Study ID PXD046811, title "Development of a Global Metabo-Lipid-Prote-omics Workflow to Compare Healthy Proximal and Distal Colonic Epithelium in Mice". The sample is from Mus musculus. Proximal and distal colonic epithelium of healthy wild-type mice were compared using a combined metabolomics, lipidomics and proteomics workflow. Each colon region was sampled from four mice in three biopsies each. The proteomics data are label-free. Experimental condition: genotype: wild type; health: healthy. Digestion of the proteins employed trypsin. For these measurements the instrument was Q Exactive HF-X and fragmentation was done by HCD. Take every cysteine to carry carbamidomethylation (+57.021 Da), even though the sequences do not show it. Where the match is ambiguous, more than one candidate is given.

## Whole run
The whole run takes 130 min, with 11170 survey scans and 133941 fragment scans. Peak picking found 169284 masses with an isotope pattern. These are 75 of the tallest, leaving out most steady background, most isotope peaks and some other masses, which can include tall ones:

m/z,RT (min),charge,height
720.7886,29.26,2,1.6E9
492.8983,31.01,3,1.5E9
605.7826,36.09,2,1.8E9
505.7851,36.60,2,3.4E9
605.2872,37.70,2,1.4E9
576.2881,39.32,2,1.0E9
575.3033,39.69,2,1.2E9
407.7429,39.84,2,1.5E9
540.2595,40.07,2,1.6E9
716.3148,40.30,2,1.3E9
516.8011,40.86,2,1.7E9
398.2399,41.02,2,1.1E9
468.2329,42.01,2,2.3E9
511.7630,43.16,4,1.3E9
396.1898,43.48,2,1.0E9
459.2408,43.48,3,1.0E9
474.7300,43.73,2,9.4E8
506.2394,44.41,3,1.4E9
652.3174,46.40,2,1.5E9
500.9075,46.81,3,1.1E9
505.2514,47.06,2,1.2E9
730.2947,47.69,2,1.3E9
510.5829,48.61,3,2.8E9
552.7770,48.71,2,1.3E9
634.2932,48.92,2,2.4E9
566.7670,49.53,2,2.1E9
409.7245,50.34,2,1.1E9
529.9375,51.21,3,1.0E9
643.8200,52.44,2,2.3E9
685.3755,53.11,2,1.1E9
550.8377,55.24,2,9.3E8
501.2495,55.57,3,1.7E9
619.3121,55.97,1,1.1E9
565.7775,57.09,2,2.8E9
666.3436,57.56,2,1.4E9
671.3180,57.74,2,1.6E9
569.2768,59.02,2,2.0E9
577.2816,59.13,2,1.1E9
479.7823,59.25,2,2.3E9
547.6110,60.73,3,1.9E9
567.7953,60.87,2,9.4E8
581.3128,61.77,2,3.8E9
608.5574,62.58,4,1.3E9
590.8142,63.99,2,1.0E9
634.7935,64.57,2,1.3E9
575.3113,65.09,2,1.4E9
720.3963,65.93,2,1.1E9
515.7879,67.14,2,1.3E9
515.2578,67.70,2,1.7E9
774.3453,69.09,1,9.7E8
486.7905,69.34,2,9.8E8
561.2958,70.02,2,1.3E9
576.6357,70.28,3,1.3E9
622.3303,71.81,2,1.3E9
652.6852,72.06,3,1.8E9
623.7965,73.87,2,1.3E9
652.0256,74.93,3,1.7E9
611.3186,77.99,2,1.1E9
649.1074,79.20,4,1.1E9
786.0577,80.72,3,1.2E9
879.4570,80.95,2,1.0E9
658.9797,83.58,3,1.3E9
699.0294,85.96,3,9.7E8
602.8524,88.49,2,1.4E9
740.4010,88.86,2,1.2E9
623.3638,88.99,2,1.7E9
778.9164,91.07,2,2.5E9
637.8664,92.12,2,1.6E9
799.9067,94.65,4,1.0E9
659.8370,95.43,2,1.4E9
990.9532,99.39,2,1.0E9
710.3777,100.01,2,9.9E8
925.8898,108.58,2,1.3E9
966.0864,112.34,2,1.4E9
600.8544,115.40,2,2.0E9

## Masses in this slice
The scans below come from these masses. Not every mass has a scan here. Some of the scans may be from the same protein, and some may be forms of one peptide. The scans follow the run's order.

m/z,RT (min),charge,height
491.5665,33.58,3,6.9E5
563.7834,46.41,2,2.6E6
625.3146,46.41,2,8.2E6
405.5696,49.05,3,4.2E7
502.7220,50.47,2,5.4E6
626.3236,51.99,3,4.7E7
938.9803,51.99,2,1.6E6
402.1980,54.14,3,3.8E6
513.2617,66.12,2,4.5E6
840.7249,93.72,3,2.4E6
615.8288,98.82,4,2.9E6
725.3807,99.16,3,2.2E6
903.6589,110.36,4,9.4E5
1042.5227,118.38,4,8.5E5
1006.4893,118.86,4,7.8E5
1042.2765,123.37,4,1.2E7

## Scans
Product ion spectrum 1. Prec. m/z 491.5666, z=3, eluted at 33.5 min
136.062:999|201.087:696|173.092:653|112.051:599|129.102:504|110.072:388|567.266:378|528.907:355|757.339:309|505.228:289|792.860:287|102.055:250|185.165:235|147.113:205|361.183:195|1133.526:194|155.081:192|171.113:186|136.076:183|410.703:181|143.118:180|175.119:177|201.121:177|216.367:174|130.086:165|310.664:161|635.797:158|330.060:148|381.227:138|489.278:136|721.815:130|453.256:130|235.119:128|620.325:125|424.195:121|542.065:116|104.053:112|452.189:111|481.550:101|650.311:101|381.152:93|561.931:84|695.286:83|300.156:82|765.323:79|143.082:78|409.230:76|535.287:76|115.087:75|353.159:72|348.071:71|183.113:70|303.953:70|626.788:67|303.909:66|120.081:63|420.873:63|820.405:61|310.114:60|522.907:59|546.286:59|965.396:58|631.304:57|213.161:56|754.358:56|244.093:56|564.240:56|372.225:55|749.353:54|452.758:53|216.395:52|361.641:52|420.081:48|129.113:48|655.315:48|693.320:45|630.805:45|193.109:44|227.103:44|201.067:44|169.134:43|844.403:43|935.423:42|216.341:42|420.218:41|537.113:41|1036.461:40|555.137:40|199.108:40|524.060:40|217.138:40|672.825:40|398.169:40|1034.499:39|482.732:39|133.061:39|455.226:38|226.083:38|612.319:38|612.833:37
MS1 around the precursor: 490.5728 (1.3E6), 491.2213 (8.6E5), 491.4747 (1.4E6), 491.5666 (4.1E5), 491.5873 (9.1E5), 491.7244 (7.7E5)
Best candidate: YDREMKDYGPAK [0.90]
Matched peaks: y1 (147.113), y4 (372.225), y5 (535.287), y6 (650.311), y8^2 (455.226), y11^2 (655.315), b4 (564.240), b5 (695.286), y1-18 (129.102), y1-17 (130.086), y2-17 (201.121), imm. E (102.055), imm. M (104.053), imm. R (129.113), imm. Y (136.076)

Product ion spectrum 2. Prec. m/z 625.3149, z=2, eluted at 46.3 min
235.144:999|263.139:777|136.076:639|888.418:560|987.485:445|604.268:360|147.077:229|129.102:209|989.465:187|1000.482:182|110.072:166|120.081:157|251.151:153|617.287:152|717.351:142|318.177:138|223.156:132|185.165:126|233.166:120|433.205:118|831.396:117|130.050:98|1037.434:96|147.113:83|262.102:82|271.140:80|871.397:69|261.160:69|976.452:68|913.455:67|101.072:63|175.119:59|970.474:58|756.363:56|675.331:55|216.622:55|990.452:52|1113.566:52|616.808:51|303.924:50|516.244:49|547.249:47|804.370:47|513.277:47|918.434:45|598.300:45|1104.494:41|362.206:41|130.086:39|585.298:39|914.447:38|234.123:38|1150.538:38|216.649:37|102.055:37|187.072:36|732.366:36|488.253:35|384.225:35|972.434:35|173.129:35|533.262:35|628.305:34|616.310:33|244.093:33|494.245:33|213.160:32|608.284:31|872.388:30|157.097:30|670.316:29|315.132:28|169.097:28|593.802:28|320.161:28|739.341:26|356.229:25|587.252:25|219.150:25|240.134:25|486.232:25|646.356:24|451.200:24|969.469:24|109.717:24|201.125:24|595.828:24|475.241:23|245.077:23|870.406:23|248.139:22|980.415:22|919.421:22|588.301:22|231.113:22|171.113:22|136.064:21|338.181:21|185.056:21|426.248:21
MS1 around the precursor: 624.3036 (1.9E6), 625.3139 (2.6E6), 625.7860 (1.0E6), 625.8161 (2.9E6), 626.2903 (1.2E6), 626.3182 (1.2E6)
Best candidate: VYVGNLGNN(deam)GNK [0.99]
Matched peaks: y1 (147.113), y2 (261.160), y3 (318.177), y4 (433.205), y5 (547.249), y6 (604.268), y7 (717.351), y8 (831.396), y9 (888.418), y10 (987.485), y10^2 (494.245), y11 (1150.538), b2 (263.139), b3 (362.206), b5 (533.262), b6 (646.356), b10 (989.465), y1-18 (129.102), y1-17 (130.086), y6-17 (587.252), y9-17 (871.397), y10-17 (970.474), b5-17 (516.244), b9-18 (914.447), b10-17 (972.434), a2 (235.144), p-18^2 (616.310), p-17^2 (616.808), int. VG (157.097), int. LG (171.113), int. VGN (271.140), int. YVG (320.161), int. VGNL (384.225), imm. Y (136.076)

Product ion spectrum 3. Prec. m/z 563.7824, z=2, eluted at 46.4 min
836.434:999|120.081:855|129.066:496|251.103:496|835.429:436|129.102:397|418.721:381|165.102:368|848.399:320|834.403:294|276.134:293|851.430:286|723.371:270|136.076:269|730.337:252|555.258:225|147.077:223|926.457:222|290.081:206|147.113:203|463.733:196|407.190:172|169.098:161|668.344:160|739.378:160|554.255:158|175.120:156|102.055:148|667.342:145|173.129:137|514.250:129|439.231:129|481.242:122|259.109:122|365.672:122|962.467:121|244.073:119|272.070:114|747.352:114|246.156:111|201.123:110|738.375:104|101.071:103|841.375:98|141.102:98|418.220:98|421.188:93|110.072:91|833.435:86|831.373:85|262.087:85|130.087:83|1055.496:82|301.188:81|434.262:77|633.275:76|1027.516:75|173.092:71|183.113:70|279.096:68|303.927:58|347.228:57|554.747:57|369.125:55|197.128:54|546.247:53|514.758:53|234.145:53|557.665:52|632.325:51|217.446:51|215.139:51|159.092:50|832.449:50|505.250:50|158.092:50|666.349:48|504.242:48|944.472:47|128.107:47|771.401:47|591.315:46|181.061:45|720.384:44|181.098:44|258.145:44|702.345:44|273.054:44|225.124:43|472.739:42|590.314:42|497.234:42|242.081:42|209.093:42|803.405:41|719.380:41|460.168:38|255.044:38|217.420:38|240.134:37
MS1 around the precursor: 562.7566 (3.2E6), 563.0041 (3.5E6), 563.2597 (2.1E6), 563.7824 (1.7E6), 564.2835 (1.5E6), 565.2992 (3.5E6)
Best candidate: FQQGTMSSLK [0.99]
Matched peaks: y1 (147.113), y3 (347.228), y4 (434.262), y6 (666.349), y7 (723.371), y8 (851.430), b2 (276.134), y1-18 (129.102), y1-17 (130.087), y8-17 (834.403), y9-17 (962.467), y9-18^2 (481.242), b2-17 (259.109), imm. Q (101.071), imm. F (120.081)

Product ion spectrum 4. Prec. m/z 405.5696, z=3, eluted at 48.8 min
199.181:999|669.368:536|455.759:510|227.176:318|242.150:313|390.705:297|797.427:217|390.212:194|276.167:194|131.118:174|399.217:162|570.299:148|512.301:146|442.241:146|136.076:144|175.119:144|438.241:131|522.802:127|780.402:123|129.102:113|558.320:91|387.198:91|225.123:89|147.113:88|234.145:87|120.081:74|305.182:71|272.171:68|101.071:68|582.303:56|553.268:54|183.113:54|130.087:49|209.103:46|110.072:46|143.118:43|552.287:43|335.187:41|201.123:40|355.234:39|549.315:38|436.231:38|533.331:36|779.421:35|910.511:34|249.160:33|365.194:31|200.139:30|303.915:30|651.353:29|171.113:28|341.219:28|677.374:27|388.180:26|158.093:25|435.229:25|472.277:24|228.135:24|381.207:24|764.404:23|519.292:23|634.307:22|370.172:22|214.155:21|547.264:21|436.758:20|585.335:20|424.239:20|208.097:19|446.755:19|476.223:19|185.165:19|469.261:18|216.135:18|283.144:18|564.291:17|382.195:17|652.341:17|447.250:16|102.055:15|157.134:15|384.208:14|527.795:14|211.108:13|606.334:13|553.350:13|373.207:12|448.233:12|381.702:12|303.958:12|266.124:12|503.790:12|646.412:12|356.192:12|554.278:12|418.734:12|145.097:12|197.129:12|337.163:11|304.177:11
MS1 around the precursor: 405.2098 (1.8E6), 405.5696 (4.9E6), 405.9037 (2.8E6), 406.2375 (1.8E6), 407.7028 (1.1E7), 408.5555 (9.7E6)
Best candidate: GLGLRENGIGTK [0.90]
Matched peaks: y1 (147.113), y3 (305.182), b2 (171.113), b3 (228.135), b4 (341.219), b8 (797.427), b8^2 (399.217), b9 (910.511), b9^2 (455.759), y1-18 (129.102), y1-17 (130.087), y4-17^2 (201.123), b8-18 (779.421), b8-17 (780.402), b8-18^2 (390.212), b8-17^2 (390.705), b9-18^2 (446.755), b9-17^2 (447.250), a2 (143.118), a3 (200.139), imm. E (102.055)

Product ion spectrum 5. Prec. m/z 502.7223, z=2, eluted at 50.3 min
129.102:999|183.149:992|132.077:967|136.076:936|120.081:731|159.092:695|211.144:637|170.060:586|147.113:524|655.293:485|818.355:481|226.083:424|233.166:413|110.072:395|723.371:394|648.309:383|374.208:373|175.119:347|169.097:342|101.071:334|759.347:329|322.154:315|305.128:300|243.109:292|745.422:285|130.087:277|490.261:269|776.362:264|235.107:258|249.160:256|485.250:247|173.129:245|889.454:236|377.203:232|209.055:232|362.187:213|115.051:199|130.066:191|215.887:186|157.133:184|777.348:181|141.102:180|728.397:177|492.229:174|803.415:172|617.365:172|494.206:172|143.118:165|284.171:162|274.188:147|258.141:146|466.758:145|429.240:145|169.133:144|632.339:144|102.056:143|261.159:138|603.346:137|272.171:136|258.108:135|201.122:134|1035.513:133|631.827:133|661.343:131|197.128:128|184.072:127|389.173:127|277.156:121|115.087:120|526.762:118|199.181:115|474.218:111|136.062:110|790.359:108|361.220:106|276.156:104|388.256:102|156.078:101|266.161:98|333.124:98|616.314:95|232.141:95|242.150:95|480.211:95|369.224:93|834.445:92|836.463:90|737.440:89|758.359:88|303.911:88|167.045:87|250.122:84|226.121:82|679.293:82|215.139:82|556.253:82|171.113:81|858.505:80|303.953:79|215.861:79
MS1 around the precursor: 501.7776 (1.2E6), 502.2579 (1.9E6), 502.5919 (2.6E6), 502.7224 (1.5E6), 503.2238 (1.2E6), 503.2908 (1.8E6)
Best candidate: WYYDTEK [0.99]
Matched peaks: y1 (147.113), y2 (276.156), y3 (377.203), y4 (492.229), y5 (655.293), y6 (818.355), y1-18 (129.102), y1-17 (130.087), y4-18 (474.218), a2 (322.154), p-17^2 (494.206), imm. E (102.056), imm. Y (136.076), imm. W (159.092)

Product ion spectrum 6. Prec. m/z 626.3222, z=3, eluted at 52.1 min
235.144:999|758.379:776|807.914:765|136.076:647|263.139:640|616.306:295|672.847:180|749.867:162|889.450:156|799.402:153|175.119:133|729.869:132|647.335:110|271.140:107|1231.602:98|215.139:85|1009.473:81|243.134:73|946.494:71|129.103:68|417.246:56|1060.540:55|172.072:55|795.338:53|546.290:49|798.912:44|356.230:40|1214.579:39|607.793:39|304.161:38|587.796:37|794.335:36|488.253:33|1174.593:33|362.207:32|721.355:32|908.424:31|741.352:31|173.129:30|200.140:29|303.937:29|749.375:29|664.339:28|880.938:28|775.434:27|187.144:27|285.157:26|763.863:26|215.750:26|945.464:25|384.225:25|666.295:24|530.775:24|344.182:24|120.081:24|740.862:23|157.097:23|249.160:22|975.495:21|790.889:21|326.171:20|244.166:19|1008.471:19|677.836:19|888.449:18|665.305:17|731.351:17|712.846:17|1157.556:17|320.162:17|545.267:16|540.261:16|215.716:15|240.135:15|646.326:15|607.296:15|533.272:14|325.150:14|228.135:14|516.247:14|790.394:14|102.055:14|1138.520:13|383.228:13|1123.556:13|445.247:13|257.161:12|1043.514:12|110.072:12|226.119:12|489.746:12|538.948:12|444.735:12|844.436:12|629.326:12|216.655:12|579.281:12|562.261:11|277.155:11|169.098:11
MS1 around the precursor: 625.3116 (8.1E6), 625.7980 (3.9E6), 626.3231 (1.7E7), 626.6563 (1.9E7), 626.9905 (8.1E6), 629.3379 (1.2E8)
Against scan 2, the neutral mass is about 627.33 Da heavier. The peaks in common include scan 2's b2, b3 and b5. Shifted by that mass, divided by the ion's charge: that scan's y4 to 1060.540 (y9 here), y5 to 1174.593 (y10 here), y6 to 1231.602 (y11 here), y10^2 to 807.914 (y15^2 here).
Best candidate: VYVGNLGNNGNKTELER [0.99]
Matched peaks: y1 (175.119), y2 (304.161), y3 (417.246), y4 (546.290), y5 (647.335), y6 (775.434), y8 (946.494), y9 (1060.540), y9^2 (530.775), y10 (1174.593), y10^2 (587.796), y11 (1231.602), y11^2 (616.306), y12^2 (672.847), y13^2 (729.869), y14^2 (758.379), y15^2 (807.914), y15^3 (538.948), y16^2 (889.450), b2 (263.139), b3 (362.207), b5 (533.272), y9-17 (1043.514), y10-17 (1157.556), y10-17^2 (579.281), y11-17 (1214.579), y11-17^2 (607.793), y12-17^2 (664.339), y13-17^2 (721.355), y14-18^2 (749.375), y14-17^2 (749.867), y15-18^2 (798.912), y16-17^2 (880.938), b5-17 (516.247), b6-17 (629.326), b8-18 (799.402), b12-17^2 (607.296), a2 (235.144), int. VG-28 (129.103), int. VG (157.097), int. GN (172.072), int. NL-28 (200.140), int. EL-28 (215.139), int. NL (228.135), int. EL (243.134), int. VGN (271.140), int. GNL (285.157), int. YVG (320.162), int. TEL-18 (326.171), int. TEL (344.182), int. VGNL (384.225), imm. E (102.055), imm. Y (136.076)

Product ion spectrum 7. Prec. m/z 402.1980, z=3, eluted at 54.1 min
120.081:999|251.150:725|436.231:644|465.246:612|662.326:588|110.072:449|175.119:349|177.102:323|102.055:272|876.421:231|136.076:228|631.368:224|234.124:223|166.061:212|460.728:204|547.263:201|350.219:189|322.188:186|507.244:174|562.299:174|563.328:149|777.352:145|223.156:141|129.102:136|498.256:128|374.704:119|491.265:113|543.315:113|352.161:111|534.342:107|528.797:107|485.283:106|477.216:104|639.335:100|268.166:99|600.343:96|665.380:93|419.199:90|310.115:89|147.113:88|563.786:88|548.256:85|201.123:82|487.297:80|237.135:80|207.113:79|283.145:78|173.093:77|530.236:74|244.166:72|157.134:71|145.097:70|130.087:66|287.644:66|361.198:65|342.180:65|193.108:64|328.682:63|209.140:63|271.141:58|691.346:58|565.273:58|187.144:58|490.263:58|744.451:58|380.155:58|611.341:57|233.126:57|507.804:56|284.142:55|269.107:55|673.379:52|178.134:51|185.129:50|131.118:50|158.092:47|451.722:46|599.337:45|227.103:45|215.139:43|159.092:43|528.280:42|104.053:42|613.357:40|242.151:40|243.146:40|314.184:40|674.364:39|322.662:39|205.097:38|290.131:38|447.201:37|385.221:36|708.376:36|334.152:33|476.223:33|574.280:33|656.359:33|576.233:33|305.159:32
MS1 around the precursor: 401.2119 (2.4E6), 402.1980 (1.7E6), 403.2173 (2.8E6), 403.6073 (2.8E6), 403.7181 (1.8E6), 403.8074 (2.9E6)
Best candidate: LSQVDPEM(ox)AAK [0.90]
Matched peaks: y1 (147.113), y3^2 (145.097), y4 (436.231), y5 (565.273), y6 (662.326), y7 (777.352), y8 (876.421), b2 (201.123), y1-18 (129.102), y1-17 (130.087), y4-17 (419.199), y5-18 (547.263), y6-18^2 (322.662), imm. E (102.055), imm. M (104.053)

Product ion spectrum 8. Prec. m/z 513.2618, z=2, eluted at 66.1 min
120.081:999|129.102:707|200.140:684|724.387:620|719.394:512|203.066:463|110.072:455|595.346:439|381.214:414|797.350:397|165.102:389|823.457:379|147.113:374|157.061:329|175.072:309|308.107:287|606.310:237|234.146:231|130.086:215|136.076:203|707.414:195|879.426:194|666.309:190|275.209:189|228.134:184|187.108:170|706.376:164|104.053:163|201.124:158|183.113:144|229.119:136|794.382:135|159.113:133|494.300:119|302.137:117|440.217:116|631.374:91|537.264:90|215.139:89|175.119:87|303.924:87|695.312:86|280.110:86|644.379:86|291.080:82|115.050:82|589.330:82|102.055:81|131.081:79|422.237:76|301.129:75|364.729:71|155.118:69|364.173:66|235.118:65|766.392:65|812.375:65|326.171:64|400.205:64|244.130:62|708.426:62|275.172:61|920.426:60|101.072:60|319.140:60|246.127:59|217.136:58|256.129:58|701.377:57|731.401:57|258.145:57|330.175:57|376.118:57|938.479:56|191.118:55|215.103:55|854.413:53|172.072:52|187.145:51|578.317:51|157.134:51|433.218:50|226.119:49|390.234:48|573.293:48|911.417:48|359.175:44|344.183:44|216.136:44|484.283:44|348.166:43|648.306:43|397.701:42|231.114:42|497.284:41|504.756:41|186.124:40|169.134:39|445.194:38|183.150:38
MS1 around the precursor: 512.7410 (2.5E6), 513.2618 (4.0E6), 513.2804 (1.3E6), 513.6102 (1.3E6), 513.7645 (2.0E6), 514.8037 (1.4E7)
Best candidate: SDVETIFSK [0.99]
Matched peaks: y1 (147.113), y2 (234.146), y3 (381.214), y4 (494.300), y5 (595.346), y6 (724.387), y7 (823.457), y8 (938.479), b2 (203.066), b3 (302.137), y1-18 (129.102), y1-17 (130.086), y2-18 (216.136), y5-17 (578.317), y6-18 (706.376), a2 (175.072), int. ETI-18 (326.171), int. ETI (344.183), int. DVET (445.194), imm. E (102.055), imm. F (120.081)
Looks chimeric with: NLMEDFQK (2+, m/z 512.74): b2 (228.134), y2 (275.172), b3 (359.175), y3 (422.237), y4 (537.264), y5 (666.309), y6 (797.350)

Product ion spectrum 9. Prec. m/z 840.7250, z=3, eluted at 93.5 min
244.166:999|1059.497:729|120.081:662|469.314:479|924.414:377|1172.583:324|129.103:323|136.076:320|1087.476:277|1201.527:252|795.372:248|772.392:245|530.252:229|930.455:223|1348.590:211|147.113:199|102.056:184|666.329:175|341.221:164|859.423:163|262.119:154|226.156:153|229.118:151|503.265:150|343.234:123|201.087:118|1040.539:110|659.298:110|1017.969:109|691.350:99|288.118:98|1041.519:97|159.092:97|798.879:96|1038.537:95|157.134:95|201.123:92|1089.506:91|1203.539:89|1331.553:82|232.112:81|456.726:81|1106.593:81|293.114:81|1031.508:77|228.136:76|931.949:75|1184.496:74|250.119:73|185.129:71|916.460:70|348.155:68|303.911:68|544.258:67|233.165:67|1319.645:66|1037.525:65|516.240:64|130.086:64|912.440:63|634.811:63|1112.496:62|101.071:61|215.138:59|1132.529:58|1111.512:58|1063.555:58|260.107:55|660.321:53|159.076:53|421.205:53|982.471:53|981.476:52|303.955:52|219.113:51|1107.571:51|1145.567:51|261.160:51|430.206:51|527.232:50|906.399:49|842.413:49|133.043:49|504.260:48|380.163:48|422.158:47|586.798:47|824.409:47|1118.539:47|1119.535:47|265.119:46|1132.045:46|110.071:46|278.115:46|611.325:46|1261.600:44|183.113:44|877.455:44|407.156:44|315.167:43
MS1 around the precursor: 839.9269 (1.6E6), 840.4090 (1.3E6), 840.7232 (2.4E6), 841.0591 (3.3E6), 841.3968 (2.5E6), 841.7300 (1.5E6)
Best candidate: KQSAEDLSAEIFNYEEYCVPK [0.99]
Matched peaks: y1 (147.113), y2 (244.166), y3 (343.234), y4 (503.265), y5 (666.329), y6 (795.372), y7 (924.414), y8 (1087.476), y9 (1201.527), y10 (1348.590), b6 (659.298), b7 (772.392), b8 (859.423), b9 (930.455), b10 (1059.497), b10^2 (530.252), b11 (1172.583), b11^2 (586.798), b12 (1319.645), b12^2 (660.321), b14^2 (798.879), y1-18 (129.103), y1-17 (130.086), y2-18 (226.156), y7-18 (906.399), y9-17 (1184.496), y10-17 (1331.553), b8-18^2 (421.205), b9-18 (912.440), b9-18^2 (456.726), a10 (1031.508), int. SA (159.076), int. LS-18 (183.113), int. AE (201.087), int. LS (201.123), int. DL (229.118), int. CV-28 (232.112), int. IF-28 (233.165), int. NY-28 (250.119), int. CV (260.107), int. IF (261.160), int. FN (262.119), int. YE-28 (265.119), int. NY (278.115), int. SAE (288.118), int. YE (293.114), int. NYE (407.156), int. YEE (422.158), imm. Q (101.071), imm. E (102.056), imm. F (120.081), imm. C(cam) (133.043), imm. Y (136.076)

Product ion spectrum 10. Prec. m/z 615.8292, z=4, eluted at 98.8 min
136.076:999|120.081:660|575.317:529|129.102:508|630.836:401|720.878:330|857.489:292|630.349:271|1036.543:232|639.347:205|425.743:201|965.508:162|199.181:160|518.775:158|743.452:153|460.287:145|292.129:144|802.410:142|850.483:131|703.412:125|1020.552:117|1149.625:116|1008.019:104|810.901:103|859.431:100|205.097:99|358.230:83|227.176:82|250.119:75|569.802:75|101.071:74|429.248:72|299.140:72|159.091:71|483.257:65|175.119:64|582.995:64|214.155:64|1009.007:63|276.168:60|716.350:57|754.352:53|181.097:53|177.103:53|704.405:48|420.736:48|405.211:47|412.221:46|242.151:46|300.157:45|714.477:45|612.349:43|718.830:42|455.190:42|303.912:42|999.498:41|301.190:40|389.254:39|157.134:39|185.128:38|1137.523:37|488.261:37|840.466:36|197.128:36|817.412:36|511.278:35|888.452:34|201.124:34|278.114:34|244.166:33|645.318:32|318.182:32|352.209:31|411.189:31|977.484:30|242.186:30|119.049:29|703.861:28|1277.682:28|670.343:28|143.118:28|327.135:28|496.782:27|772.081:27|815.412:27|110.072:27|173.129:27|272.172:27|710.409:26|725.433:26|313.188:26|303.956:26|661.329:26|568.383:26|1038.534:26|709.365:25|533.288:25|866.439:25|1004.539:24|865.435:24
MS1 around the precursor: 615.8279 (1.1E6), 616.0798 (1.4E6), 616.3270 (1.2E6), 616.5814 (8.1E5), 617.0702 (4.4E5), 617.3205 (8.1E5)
Best candidate: FGIKPSINYYQLADFKDALTR [0.99]
Matched peaks: y1 (175.119), y2 (276.168), y3 (389.254), y4 (460.287), y5 (575.317), y6 (703.412), y6^2 (352.209), y7 (850.483), y7^2 (425.743), y8 (965.508), y8^2 (483.257), y9 (1036.543), y9^2 (518.775), y10 (1149.625), y11 (1277.682), y11^2 (639.347), y12^2 (720.878), y13^2 (802.410), y14^2 (859.431), y17^2 (1008.019), b2 (205.097), b3 (318.182), b5^2 (272.172), b7 (743.452), b8 (857.489), b8^2 (429.248), b9 (1020.552), y11-17^2 (630.836), y17-17^2 (999.498), b6-18 (612.349), b7-18 (725.433), b8-17 (840.466), b8-17^2 (420.736), a2 (177.103), int. LA-28 (157.134), int. SI-28 (173.129), int. LA (185.128), int. SI (201.124), int. QL-28 (214.155), int. QL (242.151), int. IK (242.186), int. NY-28 (250.119), int. NY (278.114), int. YQ (292.129), int. YY-28 (299.140), int. LAD (300.157), int. KPS (313.188), int. YY (327.135), int. YQL (405.211), int. PSIN (412.221), int. YYQ (455.190), imm. Q (101.071), imm. F (120.081), imm. Y (136.076)

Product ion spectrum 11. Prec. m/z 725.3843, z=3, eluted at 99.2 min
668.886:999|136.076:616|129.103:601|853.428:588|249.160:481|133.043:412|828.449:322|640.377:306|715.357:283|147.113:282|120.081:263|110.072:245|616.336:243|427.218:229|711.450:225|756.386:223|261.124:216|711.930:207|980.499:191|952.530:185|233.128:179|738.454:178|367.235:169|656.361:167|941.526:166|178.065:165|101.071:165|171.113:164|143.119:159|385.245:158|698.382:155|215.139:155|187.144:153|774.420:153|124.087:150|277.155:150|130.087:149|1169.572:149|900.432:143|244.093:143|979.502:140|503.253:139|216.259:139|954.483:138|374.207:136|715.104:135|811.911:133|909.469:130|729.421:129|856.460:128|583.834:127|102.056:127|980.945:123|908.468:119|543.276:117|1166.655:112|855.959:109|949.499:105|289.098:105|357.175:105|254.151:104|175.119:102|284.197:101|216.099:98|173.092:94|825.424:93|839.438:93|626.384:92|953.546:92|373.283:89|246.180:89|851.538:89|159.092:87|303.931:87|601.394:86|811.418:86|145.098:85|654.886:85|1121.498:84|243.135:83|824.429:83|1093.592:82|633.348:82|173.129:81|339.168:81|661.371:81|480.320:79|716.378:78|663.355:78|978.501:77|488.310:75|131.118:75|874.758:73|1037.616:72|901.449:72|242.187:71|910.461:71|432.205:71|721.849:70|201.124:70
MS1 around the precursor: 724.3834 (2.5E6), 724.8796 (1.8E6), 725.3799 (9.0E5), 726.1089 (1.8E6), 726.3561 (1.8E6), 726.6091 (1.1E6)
Best candidate: YLPYLELLSQTPTANAHSR [0.90]
Matched peaks: y1 (175.119), y7 (756.386), y8 (853.428), y8^2 (427.218), y9 (954.483), y11 (1169.572), y13^2 (698.382), y17^2 (949.499), b2 (277.155), b3 (374.207), a2 (249.160), int. PYLE (503.253), int. PYLEL (616.336), int. PYLELL (729.421), imm. Q (101.071), imm. E (102.056), imm. H (110.072), imm. Y (136.076)

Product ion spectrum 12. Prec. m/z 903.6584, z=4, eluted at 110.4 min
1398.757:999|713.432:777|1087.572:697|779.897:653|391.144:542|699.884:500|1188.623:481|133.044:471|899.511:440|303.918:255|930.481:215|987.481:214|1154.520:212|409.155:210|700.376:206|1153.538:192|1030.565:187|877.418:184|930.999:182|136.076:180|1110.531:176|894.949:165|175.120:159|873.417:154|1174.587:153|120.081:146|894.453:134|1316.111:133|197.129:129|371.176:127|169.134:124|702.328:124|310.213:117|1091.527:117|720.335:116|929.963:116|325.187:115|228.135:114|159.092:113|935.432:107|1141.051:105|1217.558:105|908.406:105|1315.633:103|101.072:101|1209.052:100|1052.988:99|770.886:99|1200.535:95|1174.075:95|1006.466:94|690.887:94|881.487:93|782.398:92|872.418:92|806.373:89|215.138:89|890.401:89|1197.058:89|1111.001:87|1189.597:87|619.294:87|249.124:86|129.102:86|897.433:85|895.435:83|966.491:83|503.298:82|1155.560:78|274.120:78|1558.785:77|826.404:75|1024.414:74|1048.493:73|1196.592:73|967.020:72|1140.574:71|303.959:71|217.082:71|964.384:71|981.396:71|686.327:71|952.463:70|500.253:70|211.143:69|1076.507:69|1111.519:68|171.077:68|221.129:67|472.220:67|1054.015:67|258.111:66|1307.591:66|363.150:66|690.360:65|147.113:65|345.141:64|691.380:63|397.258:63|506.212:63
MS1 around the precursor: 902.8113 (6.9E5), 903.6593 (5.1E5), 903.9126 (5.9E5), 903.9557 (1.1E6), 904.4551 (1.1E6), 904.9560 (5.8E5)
Best candidate: SSTSSWSEEPVQSNMDISTGHMILAYMEDHLK isolated at M+1 [0.85] or something unlisted [0.15]
Matched peaks: y1 (147.113), y3 (397.258), y7 (935.432), y8 (1006.466), y15^2 (873.417), y16^2 (929.963), y17^2 (987.481), y18^2 (1052.988), y18^3 (702.328), y20^2 (1153.538), y21^2 (1217.558), y23^2 (1315.633), y23^3 (877.418), b4 (363.150), b9 (981.396), y1-18 (129.102), y21-17^2 (1209.052), b3-18 (258.111), b4-18 (345.141), imm. Q (101.072), imm. Y (136.076), imm. W (159.092)

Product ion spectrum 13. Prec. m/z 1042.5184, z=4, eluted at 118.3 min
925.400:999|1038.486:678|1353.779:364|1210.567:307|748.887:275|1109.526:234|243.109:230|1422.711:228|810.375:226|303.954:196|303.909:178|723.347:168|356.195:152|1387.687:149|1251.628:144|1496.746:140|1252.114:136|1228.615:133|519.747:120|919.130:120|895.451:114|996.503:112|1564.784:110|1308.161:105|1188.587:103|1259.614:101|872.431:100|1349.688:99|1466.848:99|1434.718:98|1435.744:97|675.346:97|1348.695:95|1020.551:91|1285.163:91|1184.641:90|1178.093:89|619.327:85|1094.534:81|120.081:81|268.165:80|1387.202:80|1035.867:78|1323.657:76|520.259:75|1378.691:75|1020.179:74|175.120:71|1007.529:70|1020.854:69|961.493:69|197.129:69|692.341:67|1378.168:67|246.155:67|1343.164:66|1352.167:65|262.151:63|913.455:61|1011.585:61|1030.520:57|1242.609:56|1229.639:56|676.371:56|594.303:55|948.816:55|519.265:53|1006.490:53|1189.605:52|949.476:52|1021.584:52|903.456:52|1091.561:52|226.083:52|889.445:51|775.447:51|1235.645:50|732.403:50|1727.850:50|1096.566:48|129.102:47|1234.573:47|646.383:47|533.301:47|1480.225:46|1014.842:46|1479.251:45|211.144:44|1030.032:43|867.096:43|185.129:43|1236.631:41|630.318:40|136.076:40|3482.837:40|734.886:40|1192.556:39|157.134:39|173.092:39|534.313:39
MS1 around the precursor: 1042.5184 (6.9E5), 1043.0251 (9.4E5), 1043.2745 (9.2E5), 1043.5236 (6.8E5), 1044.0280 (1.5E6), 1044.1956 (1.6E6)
Best candidate: AALPSHVVTMLDNFPTNLHPMSQLSAAITALN(deam)SESNFAR [0.99]
Matched peaks: y1 (175.120), y2 (246.155), y5 (594.303), y6 (723.347), y7 (810.375), y8 (925.400), y9 (1038.486), y9^2 (519.747), y10 (1109.526), y11 (1210.567), y12 (1323.657), y19^2 (1006.490), b7 (676.371), b8 (775.447), b10 (1007.529), b12 (1235.645), b13 (1349.688), b13^2 (675.346), b14 (1496.746), b14^2 (748.887), b18^2 (961.493), b19^2 (1030.032), b23^2 (1251.628), b24^2 (1308.161), b24^3 (872.431), b26^2 (1387.202), b27^2 (1422.711), b27^3 (948.816), b28^2 (1479.251), b29^3 (1020.179), y11-18 (1192.556), y23-17^2 (1228.615), b23-18^2 (1242.609), b25-17^2 (1343.164), b26-18^2 (1378.168), b26-17^2 (1378.691), int. AL-28 (157.134), int. TA (173.092), int. AL (185.129), int. LP (211.144), imm. F (120.081)

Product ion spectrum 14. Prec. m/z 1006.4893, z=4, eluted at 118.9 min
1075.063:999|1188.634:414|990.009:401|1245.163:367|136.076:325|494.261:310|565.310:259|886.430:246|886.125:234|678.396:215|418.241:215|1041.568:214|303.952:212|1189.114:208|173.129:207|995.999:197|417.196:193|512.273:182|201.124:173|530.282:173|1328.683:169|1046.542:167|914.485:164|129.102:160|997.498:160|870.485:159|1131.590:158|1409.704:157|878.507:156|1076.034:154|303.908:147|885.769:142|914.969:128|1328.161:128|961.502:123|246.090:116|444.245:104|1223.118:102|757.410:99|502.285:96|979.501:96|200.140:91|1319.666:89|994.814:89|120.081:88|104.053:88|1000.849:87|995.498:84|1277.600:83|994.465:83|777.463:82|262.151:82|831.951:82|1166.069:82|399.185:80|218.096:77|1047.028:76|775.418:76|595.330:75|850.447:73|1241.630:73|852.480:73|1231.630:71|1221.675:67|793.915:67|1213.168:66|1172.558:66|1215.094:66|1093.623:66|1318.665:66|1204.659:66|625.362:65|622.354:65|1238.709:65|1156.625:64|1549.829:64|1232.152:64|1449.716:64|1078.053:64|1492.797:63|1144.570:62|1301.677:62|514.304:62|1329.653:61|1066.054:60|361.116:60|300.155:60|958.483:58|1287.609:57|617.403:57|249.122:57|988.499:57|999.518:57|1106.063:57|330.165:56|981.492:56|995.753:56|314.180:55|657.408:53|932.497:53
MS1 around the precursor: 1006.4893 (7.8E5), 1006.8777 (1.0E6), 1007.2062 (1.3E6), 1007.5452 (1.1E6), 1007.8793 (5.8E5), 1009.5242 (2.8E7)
Best candidate: AKNPWPNVDAHSGVLLQYYGMTEMNYYTVLFGVSR isolated at M+2 [0.50] or AKNPWPNVDAHSGVLLQYYGMTEMN(deam)YYTVLFGVSR isolated at M+1 [0.40]
Deamidation and a 13C precursor both add about 1 Da.
Matched peaks under the best match: y2 (262.151), y4 (418.241), y5 (565.310), y6 (678.396), y7 (777.463), y8 (878.507), y9 (1041.568), y10 (1204.659), y11 (1318.665), y12 (1449.716), b2 (200.140), b3 (314.180), b15^2 (793.915), b16^2 (850.447), b17^2 (914.485), b18^2 (995.999), b20^2 (1106.063), y11-17 (1301.677), b23-18^2 (1277.600), imm. M (104.053), imm. F (120.081), imm. Y (136.076), y11 M+1 (1319.666)

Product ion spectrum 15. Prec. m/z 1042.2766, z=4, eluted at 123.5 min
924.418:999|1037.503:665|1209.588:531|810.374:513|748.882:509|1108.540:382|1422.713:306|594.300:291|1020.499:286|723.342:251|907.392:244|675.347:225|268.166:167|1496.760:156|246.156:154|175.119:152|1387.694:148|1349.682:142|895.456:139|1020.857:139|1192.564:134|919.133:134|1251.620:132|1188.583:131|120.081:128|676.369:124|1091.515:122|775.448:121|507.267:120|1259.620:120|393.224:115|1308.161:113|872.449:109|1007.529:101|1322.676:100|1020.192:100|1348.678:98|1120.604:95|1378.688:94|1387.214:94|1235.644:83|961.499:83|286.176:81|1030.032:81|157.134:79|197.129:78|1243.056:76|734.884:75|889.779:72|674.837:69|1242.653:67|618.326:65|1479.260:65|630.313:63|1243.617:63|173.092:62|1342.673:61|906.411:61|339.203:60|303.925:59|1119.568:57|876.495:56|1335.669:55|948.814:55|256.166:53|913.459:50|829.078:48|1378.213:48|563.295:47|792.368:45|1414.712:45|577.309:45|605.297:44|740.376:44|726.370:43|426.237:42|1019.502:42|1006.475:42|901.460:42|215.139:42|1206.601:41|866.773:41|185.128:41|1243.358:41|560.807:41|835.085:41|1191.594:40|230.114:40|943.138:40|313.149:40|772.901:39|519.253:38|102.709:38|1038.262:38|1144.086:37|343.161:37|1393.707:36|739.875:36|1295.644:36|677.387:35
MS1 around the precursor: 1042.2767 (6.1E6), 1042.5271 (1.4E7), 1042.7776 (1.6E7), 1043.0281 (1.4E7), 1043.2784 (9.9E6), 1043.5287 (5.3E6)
Against scan 13, this peptide measures about 0.97 Da lighter. Recurring here: that scan's b27^3, b28^2, b29^3, y1, y2, y5, y6 and y7. Moved by the same mass, divided by the ion's charge: that scan's y8 to 924.418, y9 to 1037.503, y9^2 to 519.253, y10 to 1108.540, y11 to 1209.588.
Best candidate: AALPSHVVTMLDNFPTNLHPMSQLSAAITALNSESNFAR [0.99]
Matched peaks: y1 (175.119), y2 (246.156), y3 (393.224), y4 (507.267), y5 (594.300), y6 (723.342), y7 (810.374), y8 (924.418), y9 (1037.503), y9^2 (519.253), y10 (1108.540), y11 (1209.588), y11^2 (605.297), y12 (1322.676), y13 (1393.707), y25^2 (1335.669), b3 (256.166), b6 (577.309), b8 (775.448), b9 (876.495), b10 (1007.529), b11^2 (560.807), b12 (1235.644), b12^2 (618.326), b13 (1349.682), b13^2 (675.347), b14 (1496.760), b14^2 (748.882), b18^2 (961.499), b19^2 (1030.032), b23^2 (1251.620), b24^2 (1308.161), b24^3 (872.449), b25^3 (901.460), b27^2 (1422.713), b27^3 (948.814), b28^2 (1479.260), b29^3 (1020.192), b32^3 (1119.568), b34^3 (1191.594), y7-18 (792.368), y8-18 (906.411), y8-17 (907.392), y9-18 (1019.502), y10-17 (1091.515), y11-17 (1192.564), b14-18^2 (739.875), b14-17^2 (740.376), b25-18^2 (1342.673), b26-17^2 (1378.688), int. AL-28 (157.134), int. TA (173.092), int. AL (185.128), int. IT-18 (197.129), int. IT (215.139), int. SAA (230.114), int. AIT-18 (268.166), int. AIT (286.176), int. PTN (313.149), int. LDN (343.161), int. PTNL (426.237), int. PTNLH (563.295), imm. F (120.081)

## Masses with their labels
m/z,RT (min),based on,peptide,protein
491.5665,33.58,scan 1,YDREMKDYGPAK,Hmgb3
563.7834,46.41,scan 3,FQQGTMSSLK,Mvk
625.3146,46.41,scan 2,VYVGNLGNN(deam)GNK,Srsf3
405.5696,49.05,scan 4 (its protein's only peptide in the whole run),GLGLRENGIGTK,Acin1 (rests on one peptide)
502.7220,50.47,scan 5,WYYDTEK,Spint2
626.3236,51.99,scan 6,VYVGNLGNNGNKTELER,Srsf3
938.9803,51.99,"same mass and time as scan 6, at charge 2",VYVGNLGNNGNKTELER,Srsf3
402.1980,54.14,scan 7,LSQVDPEM(ox)AAK,Trit1
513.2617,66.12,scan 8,SDVETIFSK,Raly
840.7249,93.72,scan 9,KQSAEDLSAEIFNYEEYCVPK,Spint2
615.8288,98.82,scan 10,FGIKPSINYYQLADFKDALTR,Rnaset2b
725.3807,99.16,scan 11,YLPYLELLSQTPTANAHSR,Ptprn2
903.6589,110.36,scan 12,SSTSSWSEEPVQSNMDISTGHMILAYMEDHLK isolated at M+1,Ptprn2
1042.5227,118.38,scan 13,AALPSHVVTMLDNFPTNLHPMSQLSAAITALN(deam)SESNFAR,Cs
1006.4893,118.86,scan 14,AKNPWPNVDAHSGVLLQYYGMTEMNYYTVLFGVSR isolated at M+2 (uncertain),Cs
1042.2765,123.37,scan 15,AALPSHVVTMLDNFPTNLHPMSQLSAAITALNSESNFAR,Cs

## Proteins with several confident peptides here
- Scans 2 and 6: 2 peptides of Serine/arginine-rich splicing factor 3 (Srsf3, P84104). These scans cover residues 12-28 of its 164 residues.
- Scans 5 and 9: 2 peptides of Kunitz-type protease inhibitor 2 (Spint2, Q9WU03). These scans cover residues 116-136 and 149-155 of its 252 residues.
- Scans 11 and 12: 2 peptides of Receptor-type tyrosine-protein phosphatase N2 (Ptprn2, P80560). These scans cover residues 153-171 and 695-726 of its 1001 residues.
- Scans 13, 14 and 15: 2 peptides of Citrate synthase, mitochondrial (Cs, Q9CZU6). These scans cover residues 145-183 and 394-428 of its 464 residues.